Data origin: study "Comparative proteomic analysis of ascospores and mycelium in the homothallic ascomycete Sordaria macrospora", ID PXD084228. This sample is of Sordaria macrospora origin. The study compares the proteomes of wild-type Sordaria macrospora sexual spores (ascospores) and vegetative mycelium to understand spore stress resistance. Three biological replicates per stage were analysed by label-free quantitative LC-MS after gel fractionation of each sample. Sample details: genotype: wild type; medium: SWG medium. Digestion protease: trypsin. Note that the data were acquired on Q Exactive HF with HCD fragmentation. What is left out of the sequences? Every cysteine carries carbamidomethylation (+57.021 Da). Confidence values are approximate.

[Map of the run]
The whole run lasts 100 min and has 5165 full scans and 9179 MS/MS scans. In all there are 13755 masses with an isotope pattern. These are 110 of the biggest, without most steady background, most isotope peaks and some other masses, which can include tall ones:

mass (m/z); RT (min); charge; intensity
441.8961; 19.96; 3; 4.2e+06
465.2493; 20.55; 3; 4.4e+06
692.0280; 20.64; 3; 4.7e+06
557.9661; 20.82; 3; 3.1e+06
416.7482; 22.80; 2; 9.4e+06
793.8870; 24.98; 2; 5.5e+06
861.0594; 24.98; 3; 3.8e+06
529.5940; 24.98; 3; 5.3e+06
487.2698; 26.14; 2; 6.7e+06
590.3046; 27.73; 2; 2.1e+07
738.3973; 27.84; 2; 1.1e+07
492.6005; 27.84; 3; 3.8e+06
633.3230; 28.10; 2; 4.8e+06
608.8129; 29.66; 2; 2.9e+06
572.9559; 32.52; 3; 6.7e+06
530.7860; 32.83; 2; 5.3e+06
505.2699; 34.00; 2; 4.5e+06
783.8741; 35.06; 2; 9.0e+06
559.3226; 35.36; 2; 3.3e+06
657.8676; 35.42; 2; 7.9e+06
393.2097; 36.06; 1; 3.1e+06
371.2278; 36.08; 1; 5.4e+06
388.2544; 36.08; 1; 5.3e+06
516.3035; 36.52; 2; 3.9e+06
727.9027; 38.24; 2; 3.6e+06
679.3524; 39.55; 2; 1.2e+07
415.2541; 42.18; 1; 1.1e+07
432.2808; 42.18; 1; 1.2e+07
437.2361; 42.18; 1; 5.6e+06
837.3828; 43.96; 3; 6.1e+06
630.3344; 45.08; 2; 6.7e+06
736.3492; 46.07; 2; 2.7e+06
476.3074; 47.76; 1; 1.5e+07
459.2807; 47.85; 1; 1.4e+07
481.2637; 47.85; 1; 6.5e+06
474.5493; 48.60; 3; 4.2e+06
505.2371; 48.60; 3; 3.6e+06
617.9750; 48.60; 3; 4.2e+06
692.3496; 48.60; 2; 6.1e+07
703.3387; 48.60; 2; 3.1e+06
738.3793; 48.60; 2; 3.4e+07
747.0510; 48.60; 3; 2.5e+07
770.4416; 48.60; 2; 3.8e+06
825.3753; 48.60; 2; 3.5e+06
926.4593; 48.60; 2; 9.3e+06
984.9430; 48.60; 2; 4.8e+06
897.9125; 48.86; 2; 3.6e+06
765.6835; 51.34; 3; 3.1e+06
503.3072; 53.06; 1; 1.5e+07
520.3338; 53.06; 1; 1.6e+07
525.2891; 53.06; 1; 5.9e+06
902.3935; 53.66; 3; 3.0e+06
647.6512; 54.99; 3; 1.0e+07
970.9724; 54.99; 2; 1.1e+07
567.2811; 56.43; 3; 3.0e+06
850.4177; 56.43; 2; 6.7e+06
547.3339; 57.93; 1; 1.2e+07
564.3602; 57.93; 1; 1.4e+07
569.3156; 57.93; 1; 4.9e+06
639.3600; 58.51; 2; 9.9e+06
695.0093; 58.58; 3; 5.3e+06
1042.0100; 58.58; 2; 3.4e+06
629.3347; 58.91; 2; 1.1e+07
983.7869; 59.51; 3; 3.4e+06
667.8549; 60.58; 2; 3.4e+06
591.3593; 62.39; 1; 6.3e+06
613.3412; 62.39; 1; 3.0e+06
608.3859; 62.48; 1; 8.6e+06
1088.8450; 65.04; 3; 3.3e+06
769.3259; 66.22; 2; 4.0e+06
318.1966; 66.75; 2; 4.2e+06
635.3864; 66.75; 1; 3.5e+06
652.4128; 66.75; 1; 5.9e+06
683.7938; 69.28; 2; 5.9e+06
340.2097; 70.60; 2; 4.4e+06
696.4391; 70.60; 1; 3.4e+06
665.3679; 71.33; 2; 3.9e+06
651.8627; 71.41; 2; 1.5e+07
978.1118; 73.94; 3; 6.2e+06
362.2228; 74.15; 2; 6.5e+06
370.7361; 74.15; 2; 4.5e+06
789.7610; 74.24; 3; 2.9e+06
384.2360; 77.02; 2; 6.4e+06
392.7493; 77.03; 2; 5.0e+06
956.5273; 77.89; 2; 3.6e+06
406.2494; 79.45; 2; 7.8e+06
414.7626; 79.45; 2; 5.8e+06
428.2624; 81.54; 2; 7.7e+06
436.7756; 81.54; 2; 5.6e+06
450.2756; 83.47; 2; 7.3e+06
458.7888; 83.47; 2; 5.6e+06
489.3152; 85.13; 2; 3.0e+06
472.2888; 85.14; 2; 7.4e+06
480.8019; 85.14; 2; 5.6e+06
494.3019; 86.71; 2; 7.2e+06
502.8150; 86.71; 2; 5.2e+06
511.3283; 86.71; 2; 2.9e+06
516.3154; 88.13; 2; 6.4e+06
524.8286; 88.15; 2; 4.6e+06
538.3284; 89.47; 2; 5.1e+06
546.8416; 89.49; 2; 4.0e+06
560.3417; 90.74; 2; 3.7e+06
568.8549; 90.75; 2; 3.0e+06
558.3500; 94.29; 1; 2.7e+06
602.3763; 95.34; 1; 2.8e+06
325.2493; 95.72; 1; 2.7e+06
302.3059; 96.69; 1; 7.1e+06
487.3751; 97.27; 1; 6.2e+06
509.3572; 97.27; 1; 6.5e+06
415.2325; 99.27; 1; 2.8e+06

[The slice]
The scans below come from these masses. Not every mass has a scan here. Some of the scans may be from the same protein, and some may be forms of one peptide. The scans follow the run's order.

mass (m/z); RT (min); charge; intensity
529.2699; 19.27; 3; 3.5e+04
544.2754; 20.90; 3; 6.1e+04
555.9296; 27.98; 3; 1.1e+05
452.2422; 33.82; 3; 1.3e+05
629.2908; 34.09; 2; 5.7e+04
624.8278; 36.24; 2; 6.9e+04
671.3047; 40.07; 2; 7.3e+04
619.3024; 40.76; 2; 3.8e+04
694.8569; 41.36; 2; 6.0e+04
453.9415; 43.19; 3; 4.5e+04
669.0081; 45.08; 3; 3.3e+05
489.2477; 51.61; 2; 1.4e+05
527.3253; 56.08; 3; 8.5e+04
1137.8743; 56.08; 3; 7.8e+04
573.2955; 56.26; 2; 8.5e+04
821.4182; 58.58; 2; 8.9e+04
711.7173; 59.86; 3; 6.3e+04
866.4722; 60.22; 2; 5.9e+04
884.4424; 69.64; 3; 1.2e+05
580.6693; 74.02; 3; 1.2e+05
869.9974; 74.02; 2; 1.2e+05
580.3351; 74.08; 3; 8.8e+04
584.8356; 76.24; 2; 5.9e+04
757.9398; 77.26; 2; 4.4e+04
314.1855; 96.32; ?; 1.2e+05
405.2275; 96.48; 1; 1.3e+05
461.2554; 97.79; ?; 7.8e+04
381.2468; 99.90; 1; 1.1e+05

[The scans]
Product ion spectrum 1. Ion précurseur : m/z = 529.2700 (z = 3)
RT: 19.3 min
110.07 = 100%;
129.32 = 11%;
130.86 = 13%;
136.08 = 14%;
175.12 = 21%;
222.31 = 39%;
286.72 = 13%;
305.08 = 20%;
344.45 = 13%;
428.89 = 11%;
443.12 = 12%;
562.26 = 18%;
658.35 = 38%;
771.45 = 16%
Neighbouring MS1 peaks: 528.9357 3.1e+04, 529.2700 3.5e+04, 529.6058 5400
Peptide call: RFEEHDIQNLQR selected as M+1
Match probability: 90%
Other candidates: none in contention
Protein: Structural maintenance of chromosomes protein (SMACR_04013, A0A8S8ZMK8)
Fragment ions:
imm H	110.07
y1	175.12
b4	562.26
y5	658.35
y6	771.45

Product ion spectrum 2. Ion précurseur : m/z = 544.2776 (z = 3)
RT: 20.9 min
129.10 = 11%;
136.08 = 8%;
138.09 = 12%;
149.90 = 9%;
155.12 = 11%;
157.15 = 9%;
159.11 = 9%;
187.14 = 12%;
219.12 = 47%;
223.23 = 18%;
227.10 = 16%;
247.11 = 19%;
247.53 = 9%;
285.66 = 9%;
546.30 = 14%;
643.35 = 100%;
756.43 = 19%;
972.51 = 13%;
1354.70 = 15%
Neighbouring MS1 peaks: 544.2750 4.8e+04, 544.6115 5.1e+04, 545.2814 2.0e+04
Peptide call: M[Oxidation]VSVPESELPENKR
Match probability: 90%
Other candidates: none in contention
Protein: Ribosome assembly protein 1 (SMACR_00094, A0A8S8ZSA5)
Fragment ions:
a2	219.12
int. PE	227.10
b2	247.11
y4	546.30
y5	643.35
y6	756.43
y8	972.51

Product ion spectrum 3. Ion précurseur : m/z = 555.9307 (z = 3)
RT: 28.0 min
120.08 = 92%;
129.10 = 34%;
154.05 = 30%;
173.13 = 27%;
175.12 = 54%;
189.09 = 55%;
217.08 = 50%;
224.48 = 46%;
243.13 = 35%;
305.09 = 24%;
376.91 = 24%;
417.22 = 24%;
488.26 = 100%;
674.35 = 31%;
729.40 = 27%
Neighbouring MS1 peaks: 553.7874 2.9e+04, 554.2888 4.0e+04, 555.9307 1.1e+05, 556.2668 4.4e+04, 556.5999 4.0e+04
Peptide call: SEIEETTM[Oxidation]QLANQR
Match probability: 90%
Other candidates: none in contention
Protein: Structural maintenance of chromosomes protein (SMACR_01999, A0A8S8ZS30)
Fragment ions:
y1	175.12
a2	189.09
b2	217.08
int. EI	243.13
y3	417.22
y4	488.26
y6	729.40

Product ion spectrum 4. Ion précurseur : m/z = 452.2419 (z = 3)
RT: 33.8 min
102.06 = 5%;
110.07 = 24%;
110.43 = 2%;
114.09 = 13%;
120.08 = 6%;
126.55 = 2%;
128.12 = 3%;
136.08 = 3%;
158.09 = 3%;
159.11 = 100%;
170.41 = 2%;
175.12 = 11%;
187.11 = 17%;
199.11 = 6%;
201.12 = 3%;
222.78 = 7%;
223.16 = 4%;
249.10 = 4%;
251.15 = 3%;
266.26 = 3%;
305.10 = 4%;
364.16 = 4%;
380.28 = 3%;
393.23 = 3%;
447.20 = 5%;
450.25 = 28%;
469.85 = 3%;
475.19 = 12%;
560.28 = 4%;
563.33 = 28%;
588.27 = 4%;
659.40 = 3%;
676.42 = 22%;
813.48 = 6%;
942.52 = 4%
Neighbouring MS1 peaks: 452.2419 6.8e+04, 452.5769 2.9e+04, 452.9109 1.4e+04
Peptide call: SVEPEHLIGFAR
Match probability: 99%
Other candidates: none in contention
Protein: Ribosome assembly protein 1 (SMACR_00094, A0A8S8ZSA5)
Fragment ions:
imm E	102.06
imm H	110.07
imm F	120.08
y1-NH3	158.09
a2	159.11
y1	175.12
b2	187.11
int. HL-CO	223.16
int. HL	251.15
int. PEH	364.16
y3	393.23
y4	450.25
y5	563.33
y6	676.42
y7	813.48
y8	942.52

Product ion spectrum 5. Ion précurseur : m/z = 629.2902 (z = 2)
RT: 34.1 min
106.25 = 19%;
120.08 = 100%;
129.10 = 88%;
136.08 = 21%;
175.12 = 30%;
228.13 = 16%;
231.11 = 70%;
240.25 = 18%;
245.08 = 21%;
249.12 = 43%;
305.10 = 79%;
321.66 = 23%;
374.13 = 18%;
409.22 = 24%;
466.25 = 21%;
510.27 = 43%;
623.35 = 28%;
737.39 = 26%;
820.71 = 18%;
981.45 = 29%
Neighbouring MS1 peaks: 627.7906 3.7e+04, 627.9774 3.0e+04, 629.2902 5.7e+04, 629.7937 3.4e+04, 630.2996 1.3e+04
Peptide call: EFDENLTAYR
Match probability: 99%
Other candidates: none in contention
Protein: Structural maintenance of chromosomes protein (SMACR_01999, A0A8S8ZS30)
Fragment ions:
imm F	120.08
imm Y	136.08
y1	175.12
int. NL	228.13
int. DE	245.08
a2	249.12
b3-H2O	374.13
y3	409.22
y4	510.27
y5	623.35
y6	737.39

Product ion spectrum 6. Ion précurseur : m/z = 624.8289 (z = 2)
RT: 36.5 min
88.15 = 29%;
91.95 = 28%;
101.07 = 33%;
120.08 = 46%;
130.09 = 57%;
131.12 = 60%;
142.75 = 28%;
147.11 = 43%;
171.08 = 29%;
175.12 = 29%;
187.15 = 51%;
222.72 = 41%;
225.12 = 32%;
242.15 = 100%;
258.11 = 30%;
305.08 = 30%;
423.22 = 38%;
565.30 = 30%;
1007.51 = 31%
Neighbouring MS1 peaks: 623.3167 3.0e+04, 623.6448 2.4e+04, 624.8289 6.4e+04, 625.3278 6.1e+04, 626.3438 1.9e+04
Peptide call: IQEAELAAFEK
Match probability: 90%
Other candidates: none in contention
Protein: Structural maintenance of chromosomes protein (SMACR_04013, A0A8S8ZMK8)
Fragment ions:
imm Q	101.07
imm F	120.08
y1-NH3	130.09
y1	147.11
b2-NH3	225.12
b2	242.15
int. QE	258.11
y3	423.22
y5	565.30
y9	1007.51

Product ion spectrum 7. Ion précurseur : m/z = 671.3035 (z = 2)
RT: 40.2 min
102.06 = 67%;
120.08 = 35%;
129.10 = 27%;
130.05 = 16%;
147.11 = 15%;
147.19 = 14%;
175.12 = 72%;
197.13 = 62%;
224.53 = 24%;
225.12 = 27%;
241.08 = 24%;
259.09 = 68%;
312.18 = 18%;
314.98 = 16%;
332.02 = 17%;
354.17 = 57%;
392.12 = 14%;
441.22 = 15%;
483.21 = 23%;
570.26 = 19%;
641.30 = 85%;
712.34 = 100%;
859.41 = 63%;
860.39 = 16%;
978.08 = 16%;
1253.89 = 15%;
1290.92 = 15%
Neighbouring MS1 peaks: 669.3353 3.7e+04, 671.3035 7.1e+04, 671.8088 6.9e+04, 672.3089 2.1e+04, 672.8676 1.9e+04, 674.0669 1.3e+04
Peptide call: [Gln->pyro-Glu]-QLEEFAAEEHR
Match probability: 90%
Other candidates: none in contention
Protein: Structural maintenance of chromosomes protein (SMACR_01999, A0A8S8ZS30)
Fragment ions:
imm E	102.06
imm F	120.08
y1	175.12
a2	197.13
b2	225.12
int. EE-H2O	241.08
int. EE	259.09
y2	312.18
b3	354.17
y3	441.22
b4	483.21
y4	570.26
y5	641.30
y6	712.34
y7	859.41

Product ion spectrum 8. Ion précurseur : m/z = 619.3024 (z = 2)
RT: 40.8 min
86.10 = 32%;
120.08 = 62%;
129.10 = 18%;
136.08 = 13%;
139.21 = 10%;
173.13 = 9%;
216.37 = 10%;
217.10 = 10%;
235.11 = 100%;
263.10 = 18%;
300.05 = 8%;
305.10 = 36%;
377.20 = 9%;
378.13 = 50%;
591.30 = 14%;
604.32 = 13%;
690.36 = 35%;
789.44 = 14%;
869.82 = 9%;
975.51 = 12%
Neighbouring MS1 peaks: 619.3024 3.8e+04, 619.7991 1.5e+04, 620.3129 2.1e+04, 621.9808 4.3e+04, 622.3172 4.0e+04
Peptide call: DFDAVVVDTEK
Match probability: 99%
Other candidates: none in contention
Protein: Structural maintenance of chromosomes protein (SMACR_04013, A0A8S8ZMK8)
Fragment ions:
imm F	120.08
y1-H2O	129.10
a2	235.11
b2	263.10
y3	377.20
b3	378.13
y5	591.30
y6	690.36
y7	789.44
y9	975.51

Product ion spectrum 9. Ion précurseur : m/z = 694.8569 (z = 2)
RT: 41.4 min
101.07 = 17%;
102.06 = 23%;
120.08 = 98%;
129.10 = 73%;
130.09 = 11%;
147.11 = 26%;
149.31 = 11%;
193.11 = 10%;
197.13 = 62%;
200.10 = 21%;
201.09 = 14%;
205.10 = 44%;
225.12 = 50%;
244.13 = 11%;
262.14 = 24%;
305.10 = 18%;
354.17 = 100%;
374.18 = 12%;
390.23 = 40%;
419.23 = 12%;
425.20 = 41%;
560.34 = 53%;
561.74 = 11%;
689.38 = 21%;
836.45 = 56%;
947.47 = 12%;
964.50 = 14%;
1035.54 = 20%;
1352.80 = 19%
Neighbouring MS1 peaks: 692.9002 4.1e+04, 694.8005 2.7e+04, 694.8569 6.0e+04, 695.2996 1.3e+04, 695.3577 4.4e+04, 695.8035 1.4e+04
Peptide call: [Gln->pyro-Glu]-QLEAQFEGIKDK
Match probability: 99%
Other candidates: none in contention
Protein: Ribosome assembly protein 1 (SMACR_00094, A0A8S8ZSA5)
Fragment ions:
imm Q	101.07
imm E	102.06
imm F	120.08
y1-H2O	129.10
y1-NH3	130.09
y1	147.11
a2	197.13
int. AQ	200.10
int. EA	201.09
b2	225.12
y2-H2O	244.13
y2	262.14
b3	354.17
y3	390.23
b4	425.20
y5	560.34
y6	689.38
y7	836.45
y8	964.50
y9	1035.54

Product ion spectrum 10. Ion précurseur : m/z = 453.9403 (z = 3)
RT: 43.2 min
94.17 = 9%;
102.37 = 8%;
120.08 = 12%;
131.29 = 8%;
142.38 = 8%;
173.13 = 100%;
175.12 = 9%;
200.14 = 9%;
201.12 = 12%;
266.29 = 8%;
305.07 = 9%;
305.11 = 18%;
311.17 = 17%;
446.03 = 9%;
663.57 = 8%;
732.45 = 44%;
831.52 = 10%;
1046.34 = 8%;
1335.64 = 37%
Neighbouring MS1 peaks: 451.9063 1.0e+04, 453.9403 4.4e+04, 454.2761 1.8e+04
Peptide call: SLNLTVPPHILR
Match probability: 90%
Other candidates: none in contention
Protein: Ribosome assembly protein 1 (SMACR_00094, A0A8S8ZSA5)
Fragment ions:
a2	173.13
y1	175.12
b2	201.12
y6	732.45
y7	831.52

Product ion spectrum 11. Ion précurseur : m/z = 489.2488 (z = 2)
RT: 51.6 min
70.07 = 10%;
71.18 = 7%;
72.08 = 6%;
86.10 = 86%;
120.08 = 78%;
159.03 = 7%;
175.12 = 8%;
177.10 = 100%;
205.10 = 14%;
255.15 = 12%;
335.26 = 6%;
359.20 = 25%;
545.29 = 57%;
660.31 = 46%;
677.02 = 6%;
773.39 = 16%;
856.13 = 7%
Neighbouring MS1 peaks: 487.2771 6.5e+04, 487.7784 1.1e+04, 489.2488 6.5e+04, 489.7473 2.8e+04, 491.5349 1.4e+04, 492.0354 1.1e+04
Peptide call: GFLDWSPR
Match probability: 99%
Other candidates: none in contention
Protein: Ribosome assembly protein 1 (SMACR_00094, A0A8S8ZSA5)
Fragment ions:
imm P	70.07
imm L/I	86.10
imm F	120.08
y1	175.12
a2	177.10
b2	205.10
y2-NH3	255.15
y3	359.20
y4	545.29
y5	660.31
y6	773.39

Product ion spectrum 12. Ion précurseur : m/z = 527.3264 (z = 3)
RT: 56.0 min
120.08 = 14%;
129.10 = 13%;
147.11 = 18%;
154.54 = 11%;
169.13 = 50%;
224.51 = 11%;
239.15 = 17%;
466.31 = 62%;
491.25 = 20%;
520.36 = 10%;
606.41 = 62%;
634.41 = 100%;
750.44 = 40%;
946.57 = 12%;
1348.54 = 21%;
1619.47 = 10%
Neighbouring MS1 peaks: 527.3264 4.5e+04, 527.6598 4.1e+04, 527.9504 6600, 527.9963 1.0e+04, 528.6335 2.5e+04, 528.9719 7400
Peptide call: VRPLPAPVTEFLLK
Match probability: 90%
Other candidates: none in contention
Protein: Ribosome assembly protein 1 (SMACR_00094, A0A8S8ZSA5)
Fragment ions:
imm F	120.08
y1-H2O	129.10
y1	147.11
b2-NH3	239.15
b4	466.31
y4	520.36
a6	606.41
b6	634.41
y6	750.44
y8	946.57

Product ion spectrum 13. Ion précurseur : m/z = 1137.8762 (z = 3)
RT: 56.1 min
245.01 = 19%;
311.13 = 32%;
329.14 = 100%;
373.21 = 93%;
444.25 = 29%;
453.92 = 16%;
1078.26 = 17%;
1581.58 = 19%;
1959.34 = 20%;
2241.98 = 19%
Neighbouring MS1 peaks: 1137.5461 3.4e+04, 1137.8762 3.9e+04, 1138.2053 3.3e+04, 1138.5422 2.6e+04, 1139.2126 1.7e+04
Peptide call: EAQIVAGQPDSGELQFQEKDDEELYFAPEK selected as M+1
Match probability: 55%
Other candidates: none in contention
Protein: Ribosome assembly protein 1 (SMACR_00094, A0A8S8ZSA5), if the peptide is right
Fragment ions:
b3-H2O	311.13
b3	329.14
y3	373.21
y4	444.25

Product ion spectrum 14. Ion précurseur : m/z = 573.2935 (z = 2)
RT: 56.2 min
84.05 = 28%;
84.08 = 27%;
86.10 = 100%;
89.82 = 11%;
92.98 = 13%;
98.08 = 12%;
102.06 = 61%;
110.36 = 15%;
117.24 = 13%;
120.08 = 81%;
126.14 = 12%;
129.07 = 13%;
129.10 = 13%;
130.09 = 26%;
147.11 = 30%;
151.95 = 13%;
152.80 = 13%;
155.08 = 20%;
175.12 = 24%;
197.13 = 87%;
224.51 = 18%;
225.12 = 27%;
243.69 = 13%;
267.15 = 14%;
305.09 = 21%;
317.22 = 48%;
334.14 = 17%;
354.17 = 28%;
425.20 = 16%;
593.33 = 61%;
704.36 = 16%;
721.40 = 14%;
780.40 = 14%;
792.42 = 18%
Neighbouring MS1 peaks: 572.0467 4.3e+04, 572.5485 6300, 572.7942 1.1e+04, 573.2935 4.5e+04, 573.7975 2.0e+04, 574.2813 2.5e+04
Against scan 9, the neutral mass is about 243.13 Da lighter. Recurring here: that scan's b2, b3, b4 and y1. Moved by the same mass: scan 9's y5 to 317.22 (y3 here), y7 to 593.33 (y5 here), y9 to 792.42 (y7 here).
Peptide call: [Gln->pyro-Glu]-QLEAQFEGIK
Match probability: 99%
Other candidates: none in contention
Protein: Ribosome assembly protein 1 (SMACR_00094, A0A8S8ZSA5)
Fragment ions:
a1	84.05
imm K-NH3	84.08
imm L/I	86.10
imm E	102.06
imm F	120.08
y1-H2O	129.10
y1-NH3	130.09
y1	147.11
a2	197.13
b2	225.12
y3	317.22
int. FEG	334.14
b3	354.17
b4	425.20
y5	593.33
y6-NH3	704.36
y6	721.40
y7	792.42

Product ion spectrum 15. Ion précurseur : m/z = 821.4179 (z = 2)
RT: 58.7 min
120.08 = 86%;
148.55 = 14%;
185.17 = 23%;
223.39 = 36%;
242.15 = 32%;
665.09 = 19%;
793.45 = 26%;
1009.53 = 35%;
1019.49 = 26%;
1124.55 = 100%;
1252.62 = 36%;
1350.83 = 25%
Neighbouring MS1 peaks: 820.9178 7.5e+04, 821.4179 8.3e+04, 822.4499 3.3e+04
Peptide call: AGLFQDSESLVGVYR selected as M+1
Match probability: 90%
Other candidates: none in contention
Protein: Structural maintenance of chromosomes protein (SMACR_04013, A0A8S8ZMK8)
Fragment ions:
imm F	120.08
b3	242.15
y7	793.45
y9	1009.53
y10	1124.55
y11	1252.62

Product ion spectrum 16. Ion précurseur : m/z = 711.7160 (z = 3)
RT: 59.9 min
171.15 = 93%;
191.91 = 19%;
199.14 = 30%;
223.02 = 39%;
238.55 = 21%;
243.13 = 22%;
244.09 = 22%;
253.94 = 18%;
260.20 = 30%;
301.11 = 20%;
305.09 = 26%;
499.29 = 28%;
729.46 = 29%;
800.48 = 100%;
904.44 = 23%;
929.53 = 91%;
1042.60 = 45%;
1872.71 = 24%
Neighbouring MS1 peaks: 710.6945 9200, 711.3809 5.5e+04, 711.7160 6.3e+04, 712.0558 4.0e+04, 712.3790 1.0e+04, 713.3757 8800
Peptide call: VVTAQQYNDALEAENILIK selected as M+1
Match probability: 90%
Other candidates: none in contention
Protein: Structural maintenance of chromosomes protein (SMACR_04013, A0A8S8ZMK8)
Fragment ions:
a2	171.15
b2	199.14
int. LE	243.13
y2	260.20
int. NDA	301.11
b5	499.29
y6	729.46
y7	800.48
b8	904.44
y8	929.53
y9	1042.60

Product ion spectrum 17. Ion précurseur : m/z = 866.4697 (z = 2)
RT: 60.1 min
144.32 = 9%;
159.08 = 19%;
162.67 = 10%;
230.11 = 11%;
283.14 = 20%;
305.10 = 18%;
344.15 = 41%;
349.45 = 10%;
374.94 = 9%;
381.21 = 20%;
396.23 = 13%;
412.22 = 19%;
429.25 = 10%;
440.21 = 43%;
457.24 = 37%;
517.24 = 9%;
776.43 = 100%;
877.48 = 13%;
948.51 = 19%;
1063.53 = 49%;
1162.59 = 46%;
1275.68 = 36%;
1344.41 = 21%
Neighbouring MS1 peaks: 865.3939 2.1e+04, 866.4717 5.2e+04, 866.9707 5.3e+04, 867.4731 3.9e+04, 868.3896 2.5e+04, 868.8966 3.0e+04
Peptide call: TGANILVDATPGQLFSK
Match probability: 99%
Other candidates: none in contention
Protein: Ribosome assembly protein 1 (SMACR_00094, A0A8S8ZSA5)
Fragment ions:
b2	159.08
b3	230.11
int. PGQ	283.14
b4	344.15
y3	381.21
b5-NH3	440.21
b5	457.24
y7	776.43
y8	877.48
y9	948.51
y10	1063.53
y11	1162.59
y12	1275.68

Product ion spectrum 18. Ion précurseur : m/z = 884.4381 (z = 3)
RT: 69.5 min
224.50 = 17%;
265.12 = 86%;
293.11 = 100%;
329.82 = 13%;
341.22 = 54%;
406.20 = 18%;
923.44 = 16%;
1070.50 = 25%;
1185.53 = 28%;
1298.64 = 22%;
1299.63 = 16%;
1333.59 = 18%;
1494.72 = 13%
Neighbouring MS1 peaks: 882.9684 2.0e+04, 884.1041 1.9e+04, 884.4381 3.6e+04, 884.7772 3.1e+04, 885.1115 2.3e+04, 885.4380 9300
Peptide call: EYLINLIDSPGHIDFSSEVSTASR selected as M+1
Match probability: 70%
Other candidates: EYLIN[Deamidated]LIDSPGHIDFSSEVSTASR (15%)
Either deamidation, or the instrument picked a heavier isotope.
Protein: Ribosome assembly protein 1 (SMACR_00094, A0A8S8ZSA5)
Fragment ions under the best match:
a2	265.12
b2	293.11
int. LIN	341.22
b3	406.20
y9	923.44
y10	1070.50
y11	1185.53
y12	1298.64

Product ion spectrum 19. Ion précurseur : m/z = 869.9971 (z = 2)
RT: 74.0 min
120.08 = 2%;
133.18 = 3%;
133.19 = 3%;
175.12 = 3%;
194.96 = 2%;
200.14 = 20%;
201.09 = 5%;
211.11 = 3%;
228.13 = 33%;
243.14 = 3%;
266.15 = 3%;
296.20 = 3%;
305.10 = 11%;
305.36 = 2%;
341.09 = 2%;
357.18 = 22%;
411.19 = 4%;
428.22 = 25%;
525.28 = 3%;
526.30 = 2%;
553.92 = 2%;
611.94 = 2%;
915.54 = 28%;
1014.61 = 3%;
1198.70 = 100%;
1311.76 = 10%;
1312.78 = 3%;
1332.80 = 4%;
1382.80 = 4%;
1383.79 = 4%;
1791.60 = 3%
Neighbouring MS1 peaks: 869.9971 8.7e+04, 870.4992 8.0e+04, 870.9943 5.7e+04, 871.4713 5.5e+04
Peptide call: NLEALPSVPAGVVFGIR
Match probability: 90%
Other candidates: none in contention
Protein: Ribosome assembly protein 1 (SMACR_00094, A0A8S8ZSA5)
Fragment ions:
imm F	120.08
y1	175.12
a2	200.14
int. EA	201.09
b2-NH3	211.11
b2	228.13
int. LE	243.14
b3	357.18
b4-NH3	411.19
b4	428.22
y9	915.54
y10	1014.61
y12	1198.70
y14	1382.80
y14 isotope	1383.79

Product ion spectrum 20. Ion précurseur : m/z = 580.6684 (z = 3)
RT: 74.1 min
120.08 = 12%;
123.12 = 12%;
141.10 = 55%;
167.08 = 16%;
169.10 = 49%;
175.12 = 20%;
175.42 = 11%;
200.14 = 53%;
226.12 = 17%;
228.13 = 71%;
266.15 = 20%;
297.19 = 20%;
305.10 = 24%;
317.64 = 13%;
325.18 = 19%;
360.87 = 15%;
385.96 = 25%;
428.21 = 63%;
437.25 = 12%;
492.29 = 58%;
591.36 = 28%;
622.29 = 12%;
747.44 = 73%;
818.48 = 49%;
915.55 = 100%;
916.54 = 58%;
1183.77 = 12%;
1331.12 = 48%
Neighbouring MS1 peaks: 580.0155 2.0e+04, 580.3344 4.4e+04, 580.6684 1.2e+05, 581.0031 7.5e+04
Peptide call: NLEALPSVPAGVVFGIR selected as M+1
Match probability: 99%
Other candidates: none in contention
Protein: Ribosome assembly protein 1 (SMACR_00094, A0A8S8ZSA5)
Fragment ions:
imm F	120.08
int. PA-CO	141.10
int. PA	169.10
y1	175.12
a2	200.14
int. PAG	226.12
b2	228.13
int. VPAG	325.18
b4	428.21
y4	492.29
y5	591.36
y7	747.44
y8	818.48
y9	915.55

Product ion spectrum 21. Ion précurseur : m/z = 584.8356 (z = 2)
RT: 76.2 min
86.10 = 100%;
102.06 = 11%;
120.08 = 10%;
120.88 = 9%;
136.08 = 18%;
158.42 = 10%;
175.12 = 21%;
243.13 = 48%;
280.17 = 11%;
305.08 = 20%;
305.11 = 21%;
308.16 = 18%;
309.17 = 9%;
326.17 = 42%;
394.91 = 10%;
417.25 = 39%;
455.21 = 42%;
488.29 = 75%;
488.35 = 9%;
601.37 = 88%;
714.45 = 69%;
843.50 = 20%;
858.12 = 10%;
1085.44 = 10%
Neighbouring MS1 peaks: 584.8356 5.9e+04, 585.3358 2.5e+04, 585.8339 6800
Peptide call: [Gln->pyro-Glu]-QTLELLAIER
Match probability: 99%
Other candidates: none in contention
Protein: Structural maintenance of chromosomes protein (SMACR_01999, A0A8S8ZS30)
Fragment ions:
imm L/I	86.10
imm E	102.06
y1	175.12
int. LE	243.13
b3-H2O	308.16
b3	326.17
y3	417.25
b4	455.21
y4	488.29
y5	601.37
y6	714.45
y7	843.50

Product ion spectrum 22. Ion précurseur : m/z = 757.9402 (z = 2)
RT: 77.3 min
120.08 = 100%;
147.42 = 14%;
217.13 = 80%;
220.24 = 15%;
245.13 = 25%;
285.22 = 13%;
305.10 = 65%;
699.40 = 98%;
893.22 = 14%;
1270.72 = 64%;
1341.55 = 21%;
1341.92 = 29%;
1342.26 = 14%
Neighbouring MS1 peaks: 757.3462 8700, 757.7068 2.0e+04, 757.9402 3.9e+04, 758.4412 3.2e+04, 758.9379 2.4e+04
Peptide call: FPPLTFIPLDNIK
Match probability: 60%
Other candidates: none in contention
Protein: Structural maintenance of chromosomes protein (SMACR_04013, A0A8S8ZMK8), if the peptide is right
Fragment ions:
imm F	120.08
a2	217.13
b2	245.13
y6	699.40
y11	1270.72

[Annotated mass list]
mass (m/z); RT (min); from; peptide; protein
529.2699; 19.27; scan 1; RFEEHDIQNLQR selected as M+1; Structural maintenance of chromosomes protein (A0A8S8ZMK8)
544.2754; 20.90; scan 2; M[Oxidation]VSVPESELPENKR; Ribosome assembly protein 1 (A0A8S8ZSA5)
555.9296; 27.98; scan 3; SEIEETTM[Oxidation]QLANQR; Structural maintenance of chromosomes protein (A0A8S8ZS30)
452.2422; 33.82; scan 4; SVEPEHLIGFAR; Ribosome assembly protein 1 (A0A8S8ZSA5)
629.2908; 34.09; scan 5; EFDENLTAYR; Structural maintenance of chromosomes protein (A0A8S8ZS30)
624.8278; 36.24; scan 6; IQEAELAAFEK; Structural maintenance of chromosomes protein (A0A8S8ZMK8)
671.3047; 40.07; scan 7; [Gln->pyro-Glu]-QLEEFAAEEHR; Structural maintenance of chromosomes protein (A0A8S8ZS30)
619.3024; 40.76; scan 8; DFDAVVVDTEK; Structural maintenance of chromosomes protein (A0A8S8ZMK8)
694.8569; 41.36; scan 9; [Gln->pyro-Glu]-QLEAQFEGIKDK; Ribosome assembly protein 1 (A0A8S8ZSA5)
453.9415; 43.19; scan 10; SLNLTVPPHILR; Ribosome assembly protein 1 (A0A8S8ZSA5)
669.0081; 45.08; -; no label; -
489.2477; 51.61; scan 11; GFLDWSPR; Ribosome assembly protein 1 (A0A8S8ZSA5)
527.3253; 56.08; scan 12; VRPLPAPVTEFLLK; Ribosome assembly protein 1 (A0A8S8ZSA5)
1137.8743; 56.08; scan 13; EAQIVAGQPDSGELQFQEKDDEELYFAPEK selected as M+1 (uncertain); Ribosome assembly protein 1 (A0A8S8ZSA5), if the peptide is right
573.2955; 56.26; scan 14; [Gln->pyro-Glu]-QLEAQFEGIK; Ribosome assembly protein 1 (A0A8S8ZSA5)
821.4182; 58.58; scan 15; AGLFQDSESLVGVYR selected as M+1; Structural maintenance of chromosomes protein (A0A8S8ZMK8)
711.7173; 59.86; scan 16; VVTAQQYNDALEAENILIK selected as M+1; Structural maintenance of chromosomes protein (A0A8S8ZMK8)
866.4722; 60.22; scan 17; TGANILVDATPGQLFSK; Ribosome assembly protein 1 (A0A8S8ZSA5)
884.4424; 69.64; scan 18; EYLINLIDSPGHIDFSSEVSTASR selected as M+1 (uncertain); Ribosome assembly protein 1 (A0A8S8ZSA5)
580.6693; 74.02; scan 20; NLEALPSVPAGVVFGIR selected as M+1; Ribosome assembly protein 1 (A0A8S8ZSA5)
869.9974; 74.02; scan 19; NLEALPSVPAGVVFGIR; Ribosome assembly protein 1 (A0A8S8ZSA5)
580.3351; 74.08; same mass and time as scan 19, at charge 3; NLEALPSVPAGVVFGIR; Ribosome assembly protein 1 (A0A8S8ZSA5)
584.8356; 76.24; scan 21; [Gln->pyro-Glu]-QTLELLAIER; Structural maintenance of chromosomes protein (A0A8S8ZS30)
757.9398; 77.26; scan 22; FPPLTFIPLDNIK (uncertain); Structural maintenance of chromosomes protein (A0A8S8ZMK8), if the peptide is right
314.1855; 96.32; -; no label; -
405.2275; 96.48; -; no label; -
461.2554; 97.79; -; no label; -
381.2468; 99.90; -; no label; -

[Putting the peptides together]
- Scans 1, 6, 8, 15 and 16: 5 peptides of Structural maintenance of chromosomes protein (SMACR_04013, A0A8S8ZMK8). These scans cover residues 147-165, 574-584, 698-709, 747-757 and 1231-1245 of its 1263 residues. Scan 22 may belong here too.
- Scans 2, 4, 9, 10, 11, 12, 14, 17, 18, 19 and 20: 10 peptides of Ribosome assembly protein 1 (SMACR_00094, A0A8S8ZSA5). These scans cover residues 95-118, 346-357, 437-450, 507-518, 563-579, 726-739, 801-812, 830-846 and 936-943 of its 1083 residues. Scan 13 may belong here too.
- Scans 3, 5, 7 and 21: 4 peptides of Structural maintenance of chromosomes protein (SMACR_01999, A0A8S8ZS30). These scans cover residues 279-288, 397-410, 760-769 and 787-797 of its 1199 residues.